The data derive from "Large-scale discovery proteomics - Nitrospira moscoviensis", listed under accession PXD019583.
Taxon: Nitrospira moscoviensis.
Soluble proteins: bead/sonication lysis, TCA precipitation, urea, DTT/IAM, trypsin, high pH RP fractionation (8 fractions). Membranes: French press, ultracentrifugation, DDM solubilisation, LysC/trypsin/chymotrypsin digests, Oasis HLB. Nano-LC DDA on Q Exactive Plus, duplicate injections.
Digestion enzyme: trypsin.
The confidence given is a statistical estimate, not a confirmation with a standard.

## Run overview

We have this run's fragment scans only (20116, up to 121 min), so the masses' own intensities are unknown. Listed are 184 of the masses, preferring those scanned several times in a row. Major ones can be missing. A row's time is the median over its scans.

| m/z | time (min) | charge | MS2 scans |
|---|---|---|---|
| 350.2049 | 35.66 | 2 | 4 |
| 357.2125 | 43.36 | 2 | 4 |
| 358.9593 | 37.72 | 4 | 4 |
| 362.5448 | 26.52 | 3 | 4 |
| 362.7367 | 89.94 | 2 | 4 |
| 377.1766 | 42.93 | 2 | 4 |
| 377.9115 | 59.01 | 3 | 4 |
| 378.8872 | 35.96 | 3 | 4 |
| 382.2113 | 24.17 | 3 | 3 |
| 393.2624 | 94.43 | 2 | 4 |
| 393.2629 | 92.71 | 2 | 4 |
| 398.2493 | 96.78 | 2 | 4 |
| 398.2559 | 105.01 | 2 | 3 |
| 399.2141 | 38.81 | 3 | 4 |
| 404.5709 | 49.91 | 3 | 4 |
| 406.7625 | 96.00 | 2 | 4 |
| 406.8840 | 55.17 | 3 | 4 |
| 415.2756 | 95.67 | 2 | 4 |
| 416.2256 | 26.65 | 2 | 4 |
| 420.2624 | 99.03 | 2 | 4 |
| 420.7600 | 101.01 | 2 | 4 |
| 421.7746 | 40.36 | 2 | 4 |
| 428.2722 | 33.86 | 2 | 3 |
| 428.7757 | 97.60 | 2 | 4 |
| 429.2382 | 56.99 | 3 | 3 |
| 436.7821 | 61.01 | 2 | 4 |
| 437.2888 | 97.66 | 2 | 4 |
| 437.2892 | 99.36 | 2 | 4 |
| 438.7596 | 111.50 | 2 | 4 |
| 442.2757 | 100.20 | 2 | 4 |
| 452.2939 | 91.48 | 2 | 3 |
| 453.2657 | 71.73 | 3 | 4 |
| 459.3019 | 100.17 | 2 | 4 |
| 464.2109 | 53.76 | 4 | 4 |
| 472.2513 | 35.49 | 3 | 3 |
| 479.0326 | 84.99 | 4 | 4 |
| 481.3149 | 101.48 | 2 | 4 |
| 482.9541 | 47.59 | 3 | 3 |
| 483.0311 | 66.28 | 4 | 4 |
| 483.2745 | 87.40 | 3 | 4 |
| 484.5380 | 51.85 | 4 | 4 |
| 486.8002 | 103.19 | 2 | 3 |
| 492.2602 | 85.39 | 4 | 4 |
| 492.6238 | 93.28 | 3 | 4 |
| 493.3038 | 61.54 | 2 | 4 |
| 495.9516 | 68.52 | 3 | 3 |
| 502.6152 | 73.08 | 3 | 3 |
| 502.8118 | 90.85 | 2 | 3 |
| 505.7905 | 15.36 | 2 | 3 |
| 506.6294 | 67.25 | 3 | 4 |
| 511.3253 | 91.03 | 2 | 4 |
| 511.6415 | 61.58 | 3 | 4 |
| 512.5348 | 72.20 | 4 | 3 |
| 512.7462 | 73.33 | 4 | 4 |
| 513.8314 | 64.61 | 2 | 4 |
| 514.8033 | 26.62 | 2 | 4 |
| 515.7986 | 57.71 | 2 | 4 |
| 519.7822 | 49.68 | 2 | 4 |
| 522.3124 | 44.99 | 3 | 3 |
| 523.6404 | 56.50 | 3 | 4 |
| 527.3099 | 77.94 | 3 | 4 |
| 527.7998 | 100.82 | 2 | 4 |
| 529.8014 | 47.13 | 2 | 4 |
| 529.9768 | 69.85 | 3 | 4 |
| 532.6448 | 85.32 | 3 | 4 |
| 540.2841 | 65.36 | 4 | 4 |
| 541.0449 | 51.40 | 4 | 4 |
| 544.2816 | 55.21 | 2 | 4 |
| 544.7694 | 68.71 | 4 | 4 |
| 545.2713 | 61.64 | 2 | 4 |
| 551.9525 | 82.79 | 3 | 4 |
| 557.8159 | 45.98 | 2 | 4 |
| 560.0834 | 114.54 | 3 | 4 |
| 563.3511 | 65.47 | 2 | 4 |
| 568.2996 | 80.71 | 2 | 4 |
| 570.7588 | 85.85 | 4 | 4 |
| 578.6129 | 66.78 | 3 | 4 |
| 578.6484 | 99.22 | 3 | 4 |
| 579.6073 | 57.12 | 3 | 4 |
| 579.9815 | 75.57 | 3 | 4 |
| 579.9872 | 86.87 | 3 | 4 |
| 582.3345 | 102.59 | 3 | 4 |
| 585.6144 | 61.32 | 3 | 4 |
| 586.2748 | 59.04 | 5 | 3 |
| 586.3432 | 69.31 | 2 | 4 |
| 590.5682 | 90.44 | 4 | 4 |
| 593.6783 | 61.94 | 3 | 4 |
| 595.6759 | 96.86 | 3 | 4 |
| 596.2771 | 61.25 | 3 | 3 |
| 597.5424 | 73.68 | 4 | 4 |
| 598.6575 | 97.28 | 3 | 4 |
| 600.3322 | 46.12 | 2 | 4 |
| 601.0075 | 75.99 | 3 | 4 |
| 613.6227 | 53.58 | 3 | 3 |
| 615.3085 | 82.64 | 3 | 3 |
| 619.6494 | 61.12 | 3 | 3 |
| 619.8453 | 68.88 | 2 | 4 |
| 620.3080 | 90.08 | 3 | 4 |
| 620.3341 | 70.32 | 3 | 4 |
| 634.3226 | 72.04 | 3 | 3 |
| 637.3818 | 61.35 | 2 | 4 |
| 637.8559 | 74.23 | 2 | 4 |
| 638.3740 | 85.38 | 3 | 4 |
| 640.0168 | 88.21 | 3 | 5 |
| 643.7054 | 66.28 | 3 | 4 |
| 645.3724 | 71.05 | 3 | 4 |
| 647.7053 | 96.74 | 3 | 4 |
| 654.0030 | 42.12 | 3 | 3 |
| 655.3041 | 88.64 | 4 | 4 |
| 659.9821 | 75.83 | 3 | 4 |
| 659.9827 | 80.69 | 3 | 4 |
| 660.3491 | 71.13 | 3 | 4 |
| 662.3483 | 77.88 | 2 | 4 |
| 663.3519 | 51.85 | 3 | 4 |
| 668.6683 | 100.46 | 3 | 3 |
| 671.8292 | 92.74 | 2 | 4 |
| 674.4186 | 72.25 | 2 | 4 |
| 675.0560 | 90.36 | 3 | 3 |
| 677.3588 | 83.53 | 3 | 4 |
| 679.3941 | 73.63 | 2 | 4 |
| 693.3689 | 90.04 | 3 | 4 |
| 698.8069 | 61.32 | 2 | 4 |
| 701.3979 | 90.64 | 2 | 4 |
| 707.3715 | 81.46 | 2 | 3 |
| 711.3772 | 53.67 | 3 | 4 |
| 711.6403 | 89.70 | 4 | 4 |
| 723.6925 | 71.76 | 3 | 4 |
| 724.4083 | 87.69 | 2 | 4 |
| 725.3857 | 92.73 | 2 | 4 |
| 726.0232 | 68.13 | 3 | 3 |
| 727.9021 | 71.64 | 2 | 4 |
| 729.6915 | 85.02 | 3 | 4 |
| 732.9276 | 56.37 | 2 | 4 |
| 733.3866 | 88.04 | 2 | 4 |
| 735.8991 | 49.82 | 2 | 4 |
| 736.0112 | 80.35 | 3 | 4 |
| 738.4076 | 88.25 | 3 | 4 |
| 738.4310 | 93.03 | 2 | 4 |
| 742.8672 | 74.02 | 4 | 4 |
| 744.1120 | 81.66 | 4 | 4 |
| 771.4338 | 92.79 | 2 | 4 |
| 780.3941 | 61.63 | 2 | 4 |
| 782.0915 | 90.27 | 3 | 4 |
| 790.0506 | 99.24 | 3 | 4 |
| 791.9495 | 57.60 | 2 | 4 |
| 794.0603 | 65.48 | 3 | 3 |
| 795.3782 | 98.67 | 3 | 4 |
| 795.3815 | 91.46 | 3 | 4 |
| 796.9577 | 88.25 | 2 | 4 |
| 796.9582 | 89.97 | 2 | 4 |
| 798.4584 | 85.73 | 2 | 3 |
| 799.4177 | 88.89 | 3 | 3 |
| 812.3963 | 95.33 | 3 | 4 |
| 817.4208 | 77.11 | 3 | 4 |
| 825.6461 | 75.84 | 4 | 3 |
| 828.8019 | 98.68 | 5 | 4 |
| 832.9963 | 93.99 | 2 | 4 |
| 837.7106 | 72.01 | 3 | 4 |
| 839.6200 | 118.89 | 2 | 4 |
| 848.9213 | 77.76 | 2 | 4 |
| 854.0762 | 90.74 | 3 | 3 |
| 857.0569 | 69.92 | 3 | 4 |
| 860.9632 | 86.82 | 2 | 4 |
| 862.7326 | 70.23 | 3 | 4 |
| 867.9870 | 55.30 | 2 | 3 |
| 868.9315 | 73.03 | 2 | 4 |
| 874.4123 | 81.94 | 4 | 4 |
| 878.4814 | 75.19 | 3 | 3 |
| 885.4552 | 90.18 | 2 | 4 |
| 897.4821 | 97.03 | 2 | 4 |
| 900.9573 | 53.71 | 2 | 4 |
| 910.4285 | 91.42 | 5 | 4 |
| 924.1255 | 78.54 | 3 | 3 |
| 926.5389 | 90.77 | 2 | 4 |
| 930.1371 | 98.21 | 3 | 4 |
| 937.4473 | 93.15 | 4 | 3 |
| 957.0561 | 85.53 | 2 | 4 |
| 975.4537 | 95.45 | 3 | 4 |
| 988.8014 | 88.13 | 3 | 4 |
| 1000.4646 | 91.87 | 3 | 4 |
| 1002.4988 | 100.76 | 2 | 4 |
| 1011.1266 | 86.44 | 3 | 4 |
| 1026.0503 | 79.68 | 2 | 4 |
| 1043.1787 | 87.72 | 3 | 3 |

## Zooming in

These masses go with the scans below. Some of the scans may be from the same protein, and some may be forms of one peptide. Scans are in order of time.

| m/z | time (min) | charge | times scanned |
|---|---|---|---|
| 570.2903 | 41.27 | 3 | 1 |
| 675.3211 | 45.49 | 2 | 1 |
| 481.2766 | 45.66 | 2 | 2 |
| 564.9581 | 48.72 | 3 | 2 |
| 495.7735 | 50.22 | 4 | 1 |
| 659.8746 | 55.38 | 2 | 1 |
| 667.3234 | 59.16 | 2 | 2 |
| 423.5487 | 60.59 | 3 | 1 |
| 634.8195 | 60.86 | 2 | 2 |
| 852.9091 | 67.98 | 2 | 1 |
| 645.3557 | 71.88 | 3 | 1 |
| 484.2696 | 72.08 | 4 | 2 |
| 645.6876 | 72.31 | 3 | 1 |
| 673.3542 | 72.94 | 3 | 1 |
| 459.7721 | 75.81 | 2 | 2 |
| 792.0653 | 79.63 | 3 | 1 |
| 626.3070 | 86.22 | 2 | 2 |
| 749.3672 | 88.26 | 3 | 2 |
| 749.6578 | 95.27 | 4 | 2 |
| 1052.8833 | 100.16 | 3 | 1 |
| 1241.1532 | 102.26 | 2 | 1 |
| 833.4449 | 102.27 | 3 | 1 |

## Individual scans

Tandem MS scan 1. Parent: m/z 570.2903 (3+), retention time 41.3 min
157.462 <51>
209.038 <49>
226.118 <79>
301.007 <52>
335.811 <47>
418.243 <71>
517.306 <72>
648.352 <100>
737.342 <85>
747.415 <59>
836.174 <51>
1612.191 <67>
Candidate sequences:
#1 M(ox)NPHQLPQVMVATAR [high]
Matched peaks:
226.118  internal PQ
418.243  y4
517.306  y5
648.352  y6
737.342  b6
747.415  y7

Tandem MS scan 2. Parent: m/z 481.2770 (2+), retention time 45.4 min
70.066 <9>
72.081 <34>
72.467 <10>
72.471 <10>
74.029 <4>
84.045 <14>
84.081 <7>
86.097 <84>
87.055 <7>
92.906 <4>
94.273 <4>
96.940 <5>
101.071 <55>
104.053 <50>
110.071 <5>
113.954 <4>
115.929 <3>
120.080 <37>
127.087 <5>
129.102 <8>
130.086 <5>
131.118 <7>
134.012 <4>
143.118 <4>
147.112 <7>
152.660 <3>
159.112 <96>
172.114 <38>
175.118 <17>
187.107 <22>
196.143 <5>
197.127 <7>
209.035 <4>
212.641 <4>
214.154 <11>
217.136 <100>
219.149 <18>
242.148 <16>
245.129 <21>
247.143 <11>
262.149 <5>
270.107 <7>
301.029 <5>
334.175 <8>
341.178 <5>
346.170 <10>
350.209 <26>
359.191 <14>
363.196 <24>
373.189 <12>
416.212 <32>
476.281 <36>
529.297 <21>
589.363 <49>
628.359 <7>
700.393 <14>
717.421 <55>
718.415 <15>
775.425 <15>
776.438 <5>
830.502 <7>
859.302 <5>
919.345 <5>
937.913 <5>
Candidate sequences:
#1 MLQLITSR [very high]
Matched peaks:
84.045  imm(Q-NH3)
86.097  imm(L/I)
101.071  imm(Q)
104.053  imm(M)
175.118  y1
214.154  internal LQ-CO
217.136  a2
242.148  internal LQ
245.129  b2
262.149  y2
346.170  y3-NH3
350.209  y6-H2O²⁺
363.196  y3
373.189  b3
476.281  y4
589.363  y5
700.393  b6
717.421  y6
830.502  y7

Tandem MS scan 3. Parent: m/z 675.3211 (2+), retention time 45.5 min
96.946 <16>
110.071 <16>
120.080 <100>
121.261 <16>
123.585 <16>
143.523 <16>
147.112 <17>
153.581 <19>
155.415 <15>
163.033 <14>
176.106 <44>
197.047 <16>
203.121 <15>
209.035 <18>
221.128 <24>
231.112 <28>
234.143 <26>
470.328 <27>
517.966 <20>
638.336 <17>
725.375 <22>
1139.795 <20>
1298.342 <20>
Candidate sequences:
#1 FTTGAM(ox)SFGSISK [high]
Matched peaks:
120.080  imm(F)
147.112  y1
221.128  a2
231.112  b2-H2O
234.143  y2
725.375  y7

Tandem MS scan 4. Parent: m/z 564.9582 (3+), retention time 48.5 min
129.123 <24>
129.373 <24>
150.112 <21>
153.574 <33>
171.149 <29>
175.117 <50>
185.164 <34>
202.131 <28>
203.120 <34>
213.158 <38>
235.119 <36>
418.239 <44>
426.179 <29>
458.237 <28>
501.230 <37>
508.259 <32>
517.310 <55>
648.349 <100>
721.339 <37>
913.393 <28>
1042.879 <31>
Relative to scan 1, this peptide measures about 16.00 Da lighter. Recurring here: that scan's y4, y5 and y6. Shifted by that mass: that scan's b6 to 721.339.
Candidate sequences:
#1 MNPHQLPQVMVATAR [high]
Matched peaks:
175.117  y1
418.239  y4
517.310  y5
648.349  y6
721.339  b6

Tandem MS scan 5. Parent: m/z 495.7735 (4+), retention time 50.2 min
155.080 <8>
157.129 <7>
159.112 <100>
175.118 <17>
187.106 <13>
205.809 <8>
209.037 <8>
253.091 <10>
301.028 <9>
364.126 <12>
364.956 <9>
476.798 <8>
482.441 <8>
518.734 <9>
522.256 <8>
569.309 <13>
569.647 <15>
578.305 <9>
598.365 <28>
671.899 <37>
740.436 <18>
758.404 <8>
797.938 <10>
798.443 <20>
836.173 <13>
Candidate sequences:
#1 SVAQDHFATARPVIQALR [high]
Matched peaks:
159.112  a2
175.118  y1
187.106  b2
253.091  internal DH
476.798  y8²⁺
598.365  y11²⁺
671.899  y12²⁺
740.436  y13²⁺
797.938  y14²⁺
798.443  y14²⁺ isotope

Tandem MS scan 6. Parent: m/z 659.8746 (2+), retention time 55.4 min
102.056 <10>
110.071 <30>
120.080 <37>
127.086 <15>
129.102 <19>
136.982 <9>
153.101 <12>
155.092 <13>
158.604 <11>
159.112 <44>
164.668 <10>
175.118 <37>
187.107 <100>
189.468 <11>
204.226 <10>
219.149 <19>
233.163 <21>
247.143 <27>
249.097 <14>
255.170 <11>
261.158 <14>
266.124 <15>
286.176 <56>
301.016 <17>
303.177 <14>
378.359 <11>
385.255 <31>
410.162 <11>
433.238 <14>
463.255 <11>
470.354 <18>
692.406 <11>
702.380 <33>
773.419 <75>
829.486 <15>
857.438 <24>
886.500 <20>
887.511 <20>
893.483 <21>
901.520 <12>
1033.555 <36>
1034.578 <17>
Candidate sequences:
#1 SVVFIANTAIQR [very high]
Matched peaks:
120.080  imm(F)
159.112  a2
175.118  y1
187.107  b2
219.149  internal VF-CO
233.163  internal FI-CO
247.143  internal VF
261.158  internal FI
286.176  b3
303.177  y2
433.238  b4
702.380  y6
773.419  y7
886.500  y8
887.511  y8 isotope
1033.555  y9

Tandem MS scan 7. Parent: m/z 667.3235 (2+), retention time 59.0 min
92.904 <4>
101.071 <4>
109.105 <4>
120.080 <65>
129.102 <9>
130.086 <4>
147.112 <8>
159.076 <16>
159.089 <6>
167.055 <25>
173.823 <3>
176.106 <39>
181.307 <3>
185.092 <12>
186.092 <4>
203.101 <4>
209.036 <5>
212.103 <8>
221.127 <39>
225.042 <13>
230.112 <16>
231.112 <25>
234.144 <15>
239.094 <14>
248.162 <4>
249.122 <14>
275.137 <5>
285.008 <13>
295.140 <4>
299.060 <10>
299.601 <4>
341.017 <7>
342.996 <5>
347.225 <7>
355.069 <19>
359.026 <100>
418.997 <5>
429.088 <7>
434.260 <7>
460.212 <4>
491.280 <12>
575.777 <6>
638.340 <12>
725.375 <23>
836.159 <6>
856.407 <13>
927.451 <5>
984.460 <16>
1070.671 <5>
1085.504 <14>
Relative to scan 3, the neutral mass is about 16.00 Da lighter. The peaks in common include that scan's y1, y2 and y7.
Candidate sequences:
#1 FTTGAMSFGSISK [very high]
Matched peaks:
120.080  imm(F)
129.102  y1-H2O
130.086  y1-NH3
147.112  y1
212.103  internal TGA-H2O
221.127  a2
230.112  internal TGA
231.112  b2-H2O
234.144  y2
249.122  b2
347.225  y3
434.260  y4
460.212  b5-H2O
491.280  y5
638.340  y6
725.375  y7
856.407  y8
927.451  y9
984.460  y10
1085.504  y11

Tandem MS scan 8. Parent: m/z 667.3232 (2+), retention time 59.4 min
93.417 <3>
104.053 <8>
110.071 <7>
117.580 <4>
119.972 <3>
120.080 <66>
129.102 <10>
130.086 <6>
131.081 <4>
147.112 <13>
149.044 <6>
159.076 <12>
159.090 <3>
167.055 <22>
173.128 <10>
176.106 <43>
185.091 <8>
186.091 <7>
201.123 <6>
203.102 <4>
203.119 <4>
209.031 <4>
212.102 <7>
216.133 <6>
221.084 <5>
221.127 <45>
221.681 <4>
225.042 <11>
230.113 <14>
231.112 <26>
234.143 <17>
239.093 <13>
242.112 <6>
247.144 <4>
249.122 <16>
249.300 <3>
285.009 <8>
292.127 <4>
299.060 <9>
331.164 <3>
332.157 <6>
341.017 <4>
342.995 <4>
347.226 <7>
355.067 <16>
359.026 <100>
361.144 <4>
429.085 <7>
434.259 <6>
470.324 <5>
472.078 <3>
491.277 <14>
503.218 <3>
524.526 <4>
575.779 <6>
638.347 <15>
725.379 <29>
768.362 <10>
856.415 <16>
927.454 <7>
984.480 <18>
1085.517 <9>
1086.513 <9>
Same precursor as scan 7 and at about the same time. Shared peaks include that scan's y4, y5, y6, y7, y8, y9, y10 and y11.
Candidate sequences:
#1 FTTGAMSFGSISK [very high]
Matched peaks:
104.053  imm(M)
120.080  imm(F)
129.102  y1-H2O
130.086  y1-NH3
131.081  internal TG-CO
147.112  y1
159.076  internal TG
173.128  internal SI-CO
185.091  internal TT-H2O
201.123  internal SI
203.102  internal TT
212.102  internal TGA-H2O
216.133  y2-H2O
221.127  a2
230.113  internal TGA
231.112  b2-H2O
234.143  y2
249.122  b2
292.127  internal SFG
332.157  b3-H2O
347.226  y3
434.259  y4
491.277  y5
638.347  y6
725.379  y7
856.415  y8
927.454  y9
984.480  y10
1085.517  y11
1086.513  y11 isotope

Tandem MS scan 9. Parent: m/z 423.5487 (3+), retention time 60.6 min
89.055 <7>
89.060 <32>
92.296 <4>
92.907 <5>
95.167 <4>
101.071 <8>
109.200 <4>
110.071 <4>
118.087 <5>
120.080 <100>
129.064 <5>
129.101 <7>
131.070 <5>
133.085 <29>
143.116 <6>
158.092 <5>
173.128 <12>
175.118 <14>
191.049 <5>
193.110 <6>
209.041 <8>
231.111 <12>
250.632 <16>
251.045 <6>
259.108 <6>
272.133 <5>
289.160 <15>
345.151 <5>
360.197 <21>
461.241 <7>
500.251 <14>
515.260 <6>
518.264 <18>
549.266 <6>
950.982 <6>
Candidate sequences:
#1 QFSIGAFGTAGGR [high]
Matched peaks:
101.071  a1
120.080  imm(F)
129.064  internal GA
158.092  y1-NH3
175.118  y1
250.632  y6-H2O²⁺
259.108  b2-NH3
272.133  y3-NH3
289.160  y3
345.151  b3-H2O
360.197  y4
461.241  y5
500.251  y6-H2O
515.260  b5-H2O
518.264  y6

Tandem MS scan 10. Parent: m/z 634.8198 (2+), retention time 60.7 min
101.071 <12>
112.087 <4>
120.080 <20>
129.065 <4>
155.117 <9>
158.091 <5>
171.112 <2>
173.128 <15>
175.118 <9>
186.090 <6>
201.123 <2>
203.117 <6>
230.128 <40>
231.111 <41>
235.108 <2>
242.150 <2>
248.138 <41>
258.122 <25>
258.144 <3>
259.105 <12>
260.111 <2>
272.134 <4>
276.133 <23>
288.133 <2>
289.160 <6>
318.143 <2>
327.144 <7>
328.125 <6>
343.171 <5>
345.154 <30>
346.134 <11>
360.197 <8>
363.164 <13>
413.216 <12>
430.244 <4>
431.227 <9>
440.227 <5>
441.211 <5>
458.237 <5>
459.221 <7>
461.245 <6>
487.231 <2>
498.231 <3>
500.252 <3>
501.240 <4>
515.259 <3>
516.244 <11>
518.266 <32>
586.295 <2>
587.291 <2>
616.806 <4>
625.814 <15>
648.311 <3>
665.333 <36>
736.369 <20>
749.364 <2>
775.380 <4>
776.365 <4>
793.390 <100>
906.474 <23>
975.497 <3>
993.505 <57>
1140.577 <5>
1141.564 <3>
Same neutral mass as scan 9, at another charge and at about the same time. Recurring here: scan 9's y1, y3, y4, y5 and y6.
Candidate sequences:
#1 QFSIGAFGTAGGR [very high]
Matched peaks:
101.071  a1
112.087  imm(R-NH3)
120.080  imm(F)
129.065  internal GA
158.091  y1-NH3
171.112  internal IG
173.128  internal SI-CO
175.118  y1
201.123  internal SI
235.108  internal FS
242.150  internal IGA
248.138  a2
258.122  b2-H2O
258.144  internal SIG
259.105  b2-NH3
272.134  y3-NH3
276.133  b2
289.160  y3
343.171  y4-NH3
345.154  b3-H2O
346.134  b3-NH3
360.197  y4
363.164  b3
458.237  b4-H2O
459.221  b4-NH3
461.245  y5
500.252  y6-H2O
501.240  y6-NH3
515.259  b5-H2O
516.244  b5-NH3
518.266  y6
586.295  b6-H2O
625.814  p-H2O²⁺
648.311  y7-NH3
665.333  y7
736.369  y8
775.380  y9-H2O
776.365  y9-NH3
793.390  y9
906.474  y10
975.497  y11-H2O
993.505  y11
1140.577  y12

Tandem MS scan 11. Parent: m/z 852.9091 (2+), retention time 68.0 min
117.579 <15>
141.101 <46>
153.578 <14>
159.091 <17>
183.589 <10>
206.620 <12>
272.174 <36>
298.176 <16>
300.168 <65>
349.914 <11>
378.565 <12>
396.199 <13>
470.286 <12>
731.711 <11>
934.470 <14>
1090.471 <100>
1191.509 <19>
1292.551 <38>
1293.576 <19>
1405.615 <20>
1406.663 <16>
Candidate sequences:
#1 IWLTTPNAAC(cam)EIC(cam)R [high]
Matched peaks:
159.091  imm(W)
272.174  a2
300.168  b2
1090.471  y9
1191.509  y10
1292.551  y11

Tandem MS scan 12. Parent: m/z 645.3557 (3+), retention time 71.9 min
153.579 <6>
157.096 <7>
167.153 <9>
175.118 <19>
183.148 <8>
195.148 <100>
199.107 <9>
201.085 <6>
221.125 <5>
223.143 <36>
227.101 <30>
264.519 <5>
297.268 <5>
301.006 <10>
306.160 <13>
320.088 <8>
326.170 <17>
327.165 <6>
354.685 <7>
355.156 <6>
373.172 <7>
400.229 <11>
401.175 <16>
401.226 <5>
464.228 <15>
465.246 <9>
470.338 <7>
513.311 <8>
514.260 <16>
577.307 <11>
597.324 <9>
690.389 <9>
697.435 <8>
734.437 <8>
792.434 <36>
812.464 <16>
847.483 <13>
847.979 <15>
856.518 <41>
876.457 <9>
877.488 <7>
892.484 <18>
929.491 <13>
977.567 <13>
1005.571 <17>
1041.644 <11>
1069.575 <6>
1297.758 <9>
Candidate sequences:
#1 REDIPPLALHFIAQSAR [very high]
Matched peaks:
175.118  y1
306.160  b5²⁺
326.170  internal DIP
354.685  b6²⁺
401.175  b3
465.246  y8²⁺
514.260  b4
792.434  y7
892.484  b8
929.491  y8
977.567  a9
1005.571  b9

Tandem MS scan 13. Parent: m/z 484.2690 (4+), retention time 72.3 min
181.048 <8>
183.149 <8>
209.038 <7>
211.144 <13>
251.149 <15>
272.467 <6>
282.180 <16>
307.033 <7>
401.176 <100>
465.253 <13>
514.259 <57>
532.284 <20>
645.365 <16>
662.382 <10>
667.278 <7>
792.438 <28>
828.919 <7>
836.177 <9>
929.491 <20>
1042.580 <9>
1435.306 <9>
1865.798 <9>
Same neutral mass as scan 12, in a different charge state and at about the same time. Shared peaks include that scan's b3, b4, y7, y8 and y8²⁺.
Candidate sequences:
#1 REDIPPLALHFIAQSAR [very high]
Matched peaks:
183.149  internal IP-CO
211.144  internal IP
251.149  internal LH
282.180  internal PLA
401.176  b3
465.253  y8²⁺
514.259  b4
532.284  y5
645.365  y6
662.382  y12²⁺
792.438  y7
929.491  y8
1042.580  y9

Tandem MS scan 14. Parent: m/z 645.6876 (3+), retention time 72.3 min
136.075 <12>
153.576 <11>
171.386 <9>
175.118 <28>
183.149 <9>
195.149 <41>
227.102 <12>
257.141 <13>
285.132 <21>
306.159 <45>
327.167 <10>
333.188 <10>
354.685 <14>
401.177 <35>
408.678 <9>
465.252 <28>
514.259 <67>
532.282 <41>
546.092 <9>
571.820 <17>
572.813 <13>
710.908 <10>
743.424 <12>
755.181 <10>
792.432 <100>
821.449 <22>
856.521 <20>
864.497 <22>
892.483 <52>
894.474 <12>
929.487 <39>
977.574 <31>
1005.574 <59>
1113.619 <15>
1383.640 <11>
Candidate sequences:
#1 REDIPPLALHFIAQSAR via the M+1 peak [very high]
Matched peaks:
175.118  y1
257.141  internal HF-CO
285.132  internal HF
306.159  b5²⁺
333.188  y3
354.685  b6²⁺
401.177  b3
465.252  y8²⁺
514.259  b4
532.282  y5
571.820  b10²⁺
710.908  y13²⁺
792.432  y7
821.449  b7
864.497  a8
892.483  b8
929.487  y8
977.574  a9
1005.574  b9
1113.619  y10

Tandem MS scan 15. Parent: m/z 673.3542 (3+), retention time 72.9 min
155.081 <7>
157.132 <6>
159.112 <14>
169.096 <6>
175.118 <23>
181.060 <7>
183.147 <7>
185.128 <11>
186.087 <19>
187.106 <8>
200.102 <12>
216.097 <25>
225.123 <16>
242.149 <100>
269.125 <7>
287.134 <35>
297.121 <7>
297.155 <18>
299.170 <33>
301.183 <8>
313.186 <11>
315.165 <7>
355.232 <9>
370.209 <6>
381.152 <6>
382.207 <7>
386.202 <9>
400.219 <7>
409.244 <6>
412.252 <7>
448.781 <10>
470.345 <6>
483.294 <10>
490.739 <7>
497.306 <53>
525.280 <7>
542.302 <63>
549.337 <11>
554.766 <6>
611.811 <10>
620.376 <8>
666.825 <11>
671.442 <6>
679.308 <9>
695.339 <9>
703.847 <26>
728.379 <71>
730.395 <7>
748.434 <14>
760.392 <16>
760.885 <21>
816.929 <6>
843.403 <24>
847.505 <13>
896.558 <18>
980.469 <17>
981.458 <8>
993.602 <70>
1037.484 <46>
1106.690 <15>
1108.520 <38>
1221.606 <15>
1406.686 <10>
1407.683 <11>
Candidate sequences:
#1 VSQALLGQLAGHDWPGNVR [very high]
Matched peaks:
155.081  internal PG
157.132  internal AL-CO
159.112  a2
169.096  b2-H2O
175.118  y1
185.128  internal AL
186.087  internal GQ
187.106  b2
200.102  internal QA
216.097  internal SQ
242.149  internal QL
269.125  internal PGN
287.134  internal SQA
297.155  b3-H2O
299.170  internal LGQ
313.186  internal QAL
315.165  b3
355.232  internal ALLG
370.209  internal GQLA
381.152  internal AGHD
386.202  b4
400.219  internal SQAL
412.252  internal LLGQ
490.739  y8²⁺
525.280  y5-NH3
542.302  y5
554.766  y10²⁺
666.825  y12-NH3²⁺
695.339  y13-NH3²⁺
703.847  y13²⁺
728.379  y6
760.392  y14²⁺
816.929  y15²⁺
843.403  y7
980.469  y8
1037.484  y9
1108.520  y10
1221.606  y11
1406.686  y13
1407.683  y13 isotope

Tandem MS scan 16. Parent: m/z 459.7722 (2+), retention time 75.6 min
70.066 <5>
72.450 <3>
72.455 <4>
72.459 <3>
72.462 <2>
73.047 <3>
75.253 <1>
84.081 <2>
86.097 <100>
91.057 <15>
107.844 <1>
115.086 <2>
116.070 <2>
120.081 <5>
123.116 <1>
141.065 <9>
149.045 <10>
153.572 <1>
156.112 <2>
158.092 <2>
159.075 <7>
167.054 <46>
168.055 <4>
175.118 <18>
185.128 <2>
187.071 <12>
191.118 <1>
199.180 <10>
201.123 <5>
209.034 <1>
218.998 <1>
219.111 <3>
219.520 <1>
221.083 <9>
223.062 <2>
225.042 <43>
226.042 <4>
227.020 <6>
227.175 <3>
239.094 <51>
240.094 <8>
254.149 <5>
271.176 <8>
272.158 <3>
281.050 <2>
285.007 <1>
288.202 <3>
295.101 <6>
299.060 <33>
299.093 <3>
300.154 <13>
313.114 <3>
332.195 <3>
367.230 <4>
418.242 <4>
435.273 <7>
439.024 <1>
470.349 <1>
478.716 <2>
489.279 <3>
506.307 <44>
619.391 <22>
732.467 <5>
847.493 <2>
Candidate sequences:
#1 ADLIAFLR [very high]
Matched peaks:
86.097  imm(L/I)
120.081  imm(F)
158.092  y1-NH3
159.075  a2
175.118  y1
185.128  internal IA
187.071  b2
191.118  internal AF-CO
199.180  internal LI-CO
219.111  internal AF
227.175  internal LI
271.176  y2-NH3
272.158  a3
288.202  y2
300.154  b3
332.195  internal IAF
418.242  y3-NH3
435.273  y3
489.279  y4-NH3
506.307  y4
619.391  y5
732.467  y6
847.493  y7

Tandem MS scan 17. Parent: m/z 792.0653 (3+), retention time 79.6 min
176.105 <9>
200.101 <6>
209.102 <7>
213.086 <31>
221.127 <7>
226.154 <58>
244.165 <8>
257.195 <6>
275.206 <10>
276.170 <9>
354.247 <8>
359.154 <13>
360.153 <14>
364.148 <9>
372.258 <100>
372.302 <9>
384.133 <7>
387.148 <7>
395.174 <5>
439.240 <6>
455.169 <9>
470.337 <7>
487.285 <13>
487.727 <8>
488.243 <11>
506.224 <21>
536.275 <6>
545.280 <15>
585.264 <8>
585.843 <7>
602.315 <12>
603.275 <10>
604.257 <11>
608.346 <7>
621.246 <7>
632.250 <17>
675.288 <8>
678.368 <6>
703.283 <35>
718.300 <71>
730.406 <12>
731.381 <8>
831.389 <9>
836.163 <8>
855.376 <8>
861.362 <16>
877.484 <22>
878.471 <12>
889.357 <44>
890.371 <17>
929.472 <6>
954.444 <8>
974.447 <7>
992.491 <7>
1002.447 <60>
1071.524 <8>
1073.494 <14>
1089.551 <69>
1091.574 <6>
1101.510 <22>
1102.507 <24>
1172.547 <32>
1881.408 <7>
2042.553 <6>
Candidate sequences:
#1 FTDMHAWIVALPDFKDDPKK [very high]
Matched peaks:
209.102  internal HA
213.086  internal PD
221.127  a2
226.154  internal PK
257.195  y2-H2O
275.206  y2
276.170  internal FK
354.247  y3-H2O
359.154  internal KDD
360.153  internal PDF
364.148  b3
372.258  y3
384.133  internal DMH
439.240  y7²⁺
455.169  internal DMHA
487.285  y4
488.243  y8-NH3²⁺
506.224  internal DFKD
536.275  y9-H2O²⁺
545.280  y9²⁺
602.315  y5
603.275  internal PDFKD
632.250  b5
675.288  a6
678.368  y12-NH3²⁺
703.283  b6
718.300  internal PDFKDD
730.406  y6
861.362  a7
889.357  b7
974.447  a8
992.491  y8
1002.447  b8
1089.551  y9
1101.510  b9
1102.507  b9 isotope
1172.547  b10

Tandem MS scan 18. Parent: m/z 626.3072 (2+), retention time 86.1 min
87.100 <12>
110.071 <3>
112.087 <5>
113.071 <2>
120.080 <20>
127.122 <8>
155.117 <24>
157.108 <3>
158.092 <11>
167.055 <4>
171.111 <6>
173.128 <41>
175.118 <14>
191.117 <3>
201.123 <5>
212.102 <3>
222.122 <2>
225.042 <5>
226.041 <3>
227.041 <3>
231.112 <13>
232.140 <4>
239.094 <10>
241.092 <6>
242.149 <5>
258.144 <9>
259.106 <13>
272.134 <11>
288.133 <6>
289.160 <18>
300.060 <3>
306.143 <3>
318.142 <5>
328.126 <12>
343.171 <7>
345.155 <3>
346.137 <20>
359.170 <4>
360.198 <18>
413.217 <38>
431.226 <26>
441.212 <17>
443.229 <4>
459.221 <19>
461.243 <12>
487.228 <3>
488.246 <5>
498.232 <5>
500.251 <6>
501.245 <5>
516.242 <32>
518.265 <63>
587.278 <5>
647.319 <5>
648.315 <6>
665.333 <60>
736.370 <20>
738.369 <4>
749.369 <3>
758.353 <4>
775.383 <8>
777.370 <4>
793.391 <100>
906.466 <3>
Against scan 9, the neutral mass is about 17.02 Da lighter. Recurring here: that scan's y1, y3, y4, y5 and y6.
Candidate sequences:
#1 (pyro)-QFSIGAFGTAGGR [very high]
Matched peaks:
112.087  imm(R-NH3)
120.080  imm(F)
157.108  y1-H2O
158.092  y1-NH3
171.111  internal IG
173.128  internal SI-CO
175.118  y1
201.123  internal SI
231.112  a2
232.140  y2
242.149  internal IGA
258.144  internal SIG
259.106  b2
272.134  y3-NH3
288.133  internal FGT-H2O
289.160  y3
306.143  internal FGT
318.142  a3
328.126  b3-H2O
343.171  y4-NH3
346.137  b3
360.198  y4
431.226  a4
441.212  b4-H2O
443.229  y5-H2O
459.221  b4
461.243  y5
488.246  y11-H2O²⁺
498.232  b5-H2O
500.251  y6-H2O
516.242  b5
518.265  y6
587.278  b6
647.319  y7-H2O
665.333  y7
736.370  y8
775.383  y9-H2O
793.391  y9
906.466  y10

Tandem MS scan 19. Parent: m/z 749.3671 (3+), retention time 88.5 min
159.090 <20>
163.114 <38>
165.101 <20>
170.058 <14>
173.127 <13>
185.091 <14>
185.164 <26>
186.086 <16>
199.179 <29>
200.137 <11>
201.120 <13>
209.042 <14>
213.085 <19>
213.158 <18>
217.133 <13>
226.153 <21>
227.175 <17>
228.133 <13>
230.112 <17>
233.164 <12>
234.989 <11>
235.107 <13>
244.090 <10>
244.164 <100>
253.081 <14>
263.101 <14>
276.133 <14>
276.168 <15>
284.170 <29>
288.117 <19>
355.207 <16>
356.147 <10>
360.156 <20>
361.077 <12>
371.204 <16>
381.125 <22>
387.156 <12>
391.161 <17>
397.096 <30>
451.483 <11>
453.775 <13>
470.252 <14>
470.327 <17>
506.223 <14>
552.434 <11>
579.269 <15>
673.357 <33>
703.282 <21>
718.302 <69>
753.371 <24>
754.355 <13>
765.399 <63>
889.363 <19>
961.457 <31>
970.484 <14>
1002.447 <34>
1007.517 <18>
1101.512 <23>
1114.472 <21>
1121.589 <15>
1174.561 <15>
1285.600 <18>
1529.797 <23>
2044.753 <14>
Against scan 17, this peptide measures about 128.09 Da lighter. Recurring here: that scan's b6, b7, b8 and b9. Shifted by that mass: scan 17's y3 to 244.164 (y2 here), y9 to 961.457 (y8 here).
Candidate sequences:
#1 FTDMHAWIVALPDFKDDPK [high]
Matched peaks:
159.090  imm(W)
226.153  y2-H2O
244.164  y2
703.282  b6
889.363  b7
961.457  y8
1002.447  b8
1101.512  b9

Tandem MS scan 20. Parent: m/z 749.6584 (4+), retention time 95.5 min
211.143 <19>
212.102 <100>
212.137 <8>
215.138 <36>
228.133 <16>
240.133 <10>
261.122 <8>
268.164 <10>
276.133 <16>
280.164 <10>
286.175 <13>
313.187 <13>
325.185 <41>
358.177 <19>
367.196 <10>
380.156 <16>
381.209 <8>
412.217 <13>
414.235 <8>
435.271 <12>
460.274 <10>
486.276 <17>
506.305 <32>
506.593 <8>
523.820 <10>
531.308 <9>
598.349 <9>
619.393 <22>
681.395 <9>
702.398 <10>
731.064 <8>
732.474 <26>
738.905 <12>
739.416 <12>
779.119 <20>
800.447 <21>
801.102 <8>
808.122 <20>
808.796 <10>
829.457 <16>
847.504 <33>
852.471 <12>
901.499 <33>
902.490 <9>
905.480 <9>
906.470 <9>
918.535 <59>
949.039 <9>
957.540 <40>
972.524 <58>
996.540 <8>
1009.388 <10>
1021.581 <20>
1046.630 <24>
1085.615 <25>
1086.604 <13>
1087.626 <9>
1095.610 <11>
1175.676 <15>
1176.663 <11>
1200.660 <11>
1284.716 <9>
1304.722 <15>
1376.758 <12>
Compared with scan 16, this peptide measures about 2077.07 Da heavier. Recurring here: that scan's y3, y4, y5, y6 and y7.
Candidate sequences:
#1 ANPNLSPLM(ox)KPLNLTAEEKADLIAFLR [very high]
Matched peaks:
268.164  internal LTA-H2O
286.175  internal LTA
325.185  internal PNL
358.177  internal PLM(ox)
380.156  b4-NH3
412.217  internal PNLS
435.271  y3
486.276  internal PLM(ox)K
506.305  y4
523.820  y9²⁺
619.393  y5
681.395  y18³⁺
732.474  y6
738.905  y13²⁺
800.447  y21³⁺
829.457  y22³⁺
847.504  y7
852.471  y15²⁺
901.499  y8-NH3
918.535  y8
949.039  y17-NH3²⁺
957.540  y17²⁺
1021.581  y18²⁺
1046.630  y9
1086.604  y19-NH3²⁺
1175.676  y10
1304.722  y11

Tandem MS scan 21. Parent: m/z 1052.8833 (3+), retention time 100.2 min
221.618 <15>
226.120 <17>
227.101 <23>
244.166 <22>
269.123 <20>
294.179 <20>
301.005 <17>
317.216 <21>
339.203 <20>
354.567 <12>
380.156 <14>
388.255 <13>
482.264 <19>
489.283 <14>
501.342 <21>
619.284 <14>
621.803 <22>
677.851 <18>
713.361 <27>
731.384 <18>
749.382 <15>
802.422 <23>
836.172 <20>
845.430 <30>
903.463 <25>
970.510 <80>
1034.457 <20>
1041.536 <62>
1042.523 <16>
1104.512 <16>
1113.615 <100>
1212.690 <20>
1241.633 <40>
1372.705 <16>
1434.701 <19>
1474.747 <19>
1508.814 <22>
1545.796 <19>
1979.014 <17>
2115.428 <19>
Candidate sequences:
#1 KPQLFC(cam)APGNAGIAALATC(cam)VPITADDIAGLK via the M+3 peak [high]
Matched peaks:
269.123  internal PGN
317.216  y3
339.203  internal PQL
388.255  y4
501.342  y5
677.851  b13²⁺
713.361  b14²⁺
731.384  y7
802.422  y8
845.430  b7
903.463  y9
1113.615  y11
1212.690  y12
1241.633  b12
1372.705  y13

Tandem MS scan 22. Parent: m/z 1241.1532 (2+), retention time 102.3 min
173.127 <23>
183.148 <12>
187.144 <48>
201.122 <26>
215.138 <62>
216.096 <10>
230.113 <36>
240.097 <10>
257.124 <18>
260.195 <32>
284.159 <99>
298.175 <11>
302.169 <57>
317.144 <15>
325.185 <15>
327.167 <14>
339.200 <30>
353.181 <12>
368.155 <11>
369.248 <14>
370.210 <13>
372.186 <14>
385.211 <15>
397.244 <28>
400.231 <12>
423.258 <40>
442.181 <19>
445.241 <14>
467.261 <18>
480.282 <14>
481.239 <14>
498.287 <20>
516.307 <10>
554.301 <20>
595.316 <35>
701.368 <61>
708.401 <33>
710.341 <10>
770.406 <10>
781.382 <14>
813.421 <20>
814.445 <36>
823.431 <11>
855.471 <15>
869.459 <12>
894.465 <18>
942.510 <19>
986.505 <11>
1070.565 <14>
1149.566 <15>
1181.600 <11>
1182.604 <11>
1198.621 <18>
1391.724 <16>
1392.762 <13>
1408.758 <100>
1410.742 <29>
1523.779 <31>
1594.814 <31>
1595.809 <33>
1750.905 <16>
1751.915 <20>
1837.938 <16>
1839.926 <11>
Candidate sequences:
#1 TLSLTQSGVADPIQQQIFMYLK [very high]
Matched peaks:
173.127  internal LS-CO
187.144  a2
201.122  internal LS
215.138  b2
216.096  internal QS
230.113  internal TQ
257.124  internal QQ
260.195  y2
284.159  b3-H2O
302.169  b3
317.144  internal TQS
339.200  internal PIQ
372.186  internal QSGV
397.244  b4-H2O
423.258  y3
467.261  internal PIQQ
498.287  b5-H2O
516.307  b5
554.301  y4
595.316  internal PIQQQ
701.368  y5
708.401  internal PIQQQI
770.406  b8-H2O
814.445  y6
869.459  b9-H2O
942.510  y7
1070.565  y8
1181.600  y9-NH3
1182.604  y9-NH3 isotope
1198.621  y9
1391.724  y11-NH3
1408.758  y11
1523.779  y12
1594.814  y13
1595.809  y13 isotope
1750.905  y15
1751.915  y15 isotope
1837.938  y16

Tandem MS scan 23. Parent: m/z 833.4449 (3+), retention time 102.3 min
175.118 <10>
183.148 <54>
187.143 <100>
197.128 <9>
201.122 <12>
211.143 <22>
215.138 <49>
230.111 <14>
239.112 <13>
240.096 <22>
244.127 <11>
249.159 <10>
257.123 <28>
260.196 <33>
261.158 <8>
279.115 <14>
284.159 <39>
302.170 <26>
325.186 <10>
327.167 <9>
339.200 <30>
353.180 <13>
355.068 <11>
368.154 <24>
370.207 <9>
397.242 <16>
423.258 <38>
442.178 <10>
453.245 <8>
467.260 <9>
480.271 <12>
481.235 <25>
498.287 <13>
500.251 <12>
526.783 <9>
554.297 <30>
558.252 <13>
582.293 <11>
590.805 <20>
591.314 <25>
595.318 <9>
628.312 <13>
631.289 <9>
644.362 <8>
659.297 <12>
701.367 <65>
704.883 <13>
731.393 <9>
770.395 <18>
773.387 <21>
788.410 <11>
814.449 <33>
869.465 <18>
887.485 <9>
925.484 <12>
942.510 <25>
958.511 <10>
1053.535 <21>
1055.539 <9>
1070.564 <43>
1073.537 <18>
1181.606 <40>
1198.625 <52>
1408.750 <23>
Candidate sequences:
#1 TLSLTQSGVADP(ox)IQQQIFMYLK via the M+1 peak [high]
Matched peaks:
187.143  a2
197.128  b2-H2O
201.122  internal LS
215.138  b2
230.111  internal TQ
244.127  internal SGV
257.123  internal QQ
260.196  y2
261.158  internal IF
279.115  internal FM
284.159  b3-H2O
302.170  b3
370.207  internal IQQ
397.242  b4-H2O
423.258  y3
442.178  internal FMY
498.287  b5-H2O
554.297  y4
644.362  b6
701.367  y5
731.393  b7
770.395  y12²⁺
788.410  b8
814.449  y6
869.465  b9-H2O
887.485  b9
925.484  y7-NH3
942.510  y7
958.511  b10
1053.535  y8-NH3
1055.539  b11-H2O
1070.564  y8
1073.537  b11
1181.606  y9-NH3
1198.625  y9

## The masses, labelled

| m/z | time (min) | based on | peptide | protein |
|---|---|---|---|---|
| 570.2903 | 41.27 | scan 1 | M(ox)NPHQLPQVMVATAR | Transcriptional regulator, NifA subfamily, Fis Family (A0A0K2GHW8) |
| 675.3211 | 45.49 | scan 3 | FTTGAM(ox)SFGSISK | gltB |
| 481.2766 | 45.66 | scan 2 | MLQLITSR | Uncharacterized protein (A0A0K2GB78) |
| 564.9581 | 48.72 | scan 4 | MNPHQLPQVMVATAR | Transcriptional regulator, NifA subfamily, Fis Family (A0A0K2GHW8) |
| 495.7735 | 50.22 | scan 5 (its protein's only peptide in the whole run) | SVAQDHFATARPVIQALR | Putative Tn7-like transposition protein C (A0A0K2GI82) (rests on one peptide) |
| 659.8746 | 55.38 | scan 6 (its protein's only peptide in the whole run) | SVVFIANTAIQR | Peptidase S1C, HtrA family (A0A0K2G8P6) (rests on one peptide) |
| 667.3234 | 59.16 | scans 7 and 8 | FTTGAMSFGSISK | gltB |
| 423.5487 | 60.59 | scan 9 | QFSIGAFGTAGGR | ccA1 |
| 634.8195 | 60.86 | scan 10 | QFSIGAFGTAGGR | ccA1 |
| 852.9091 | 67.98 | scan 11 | IWLTTPNAAC(cam)EIC(cam)R | Transcriptional regulator, NifA subfamily, Fis Family (A0A0K2GHW8) |
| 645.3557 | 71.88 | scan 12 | REDIPPLALHFIAQSAR | Transcriptional regulator, NifA subfamily, Fis Family (A0A0K2GHW8) |
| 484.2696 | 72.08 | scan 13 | REDIPPLALHFIAQSAR | Transcriptional regulator, NifA subfamily, Fis Family (A0A0K2GHW8) |
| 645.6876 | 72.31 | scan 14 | REDIPPLALHFIAQSAR via the M+1 peak | Transcriptional regulator, NifA subfamily, Fis Family (A0A0K2GHW8) |
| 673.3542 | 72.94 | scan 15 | VSQALLGQLAGHDWPGNVR | Transcriptional regulator, NifA subfamily, Fis Family (A0A0K2GHW8) |
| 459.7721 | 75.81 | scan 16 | ADLIAFLR | ccA1 |
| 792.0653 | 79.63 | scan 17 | FTDMHAWIVALPDFKDDPKK | iscX |
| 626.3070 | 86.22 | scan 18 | (pyro)-QFSIGAFGTAGGR | ccA1 |
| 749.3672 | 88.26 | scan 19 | FTDMHAWIVALPDFKDDPK | iscX |
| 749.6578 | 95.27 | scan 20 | ANPNLSPLM(ox)KPLNLTAEEKADLIAFLR | ccA1 |
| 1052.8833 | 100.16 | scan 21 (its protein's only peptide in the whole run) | KPQLFC(cam)APGNAGIAALATC(cam)VPITADDIAGLK via the M+3 peak | purD (rests on one peptide) |
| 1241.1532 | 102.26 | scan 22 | TLSLTQSGVADPIQQQIFMYLK | Uncharacterized protein (A0A0K2GB78) |
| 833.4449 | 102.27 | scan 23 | TLSLTQSGVADP(ox)IQQQIFMYLK via the M+1 peak | Uncharacterized protein (A0A0K2GB78) |

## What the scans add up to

- Scans 1, 4, 11, 12, 13, 14 and 15: 4 peptides of Transcriptional regulator, NifA subfamily, Fis Family (NITMOv2_4144, A0A0K2GHW8). These scans cover residues 1-15, 41-54, 388-404 and 413-431 of its 531 residues.
- Scans 2, 22 and 23: 2 peptides of Uncharacterized protein (NITMOv2_1415, A0A0K2GB78). These scans cover residues 11-18 and 31-52 of its 152 residues.
- Scans 9, 10, 16, 18 and 20: 3 peptides of Methylamine utilization protein MauG (ccA1, A0A0K2G8U7). These scans cover residues 80-92 and 289-315 of its 331 residues.
- Scans 17 and 19: 2 peptides of Iron-sulfur cluster assembly protein IscX (iscX, A0A0K2GIC7). These scans cover residues 29-48 of its 70 residues.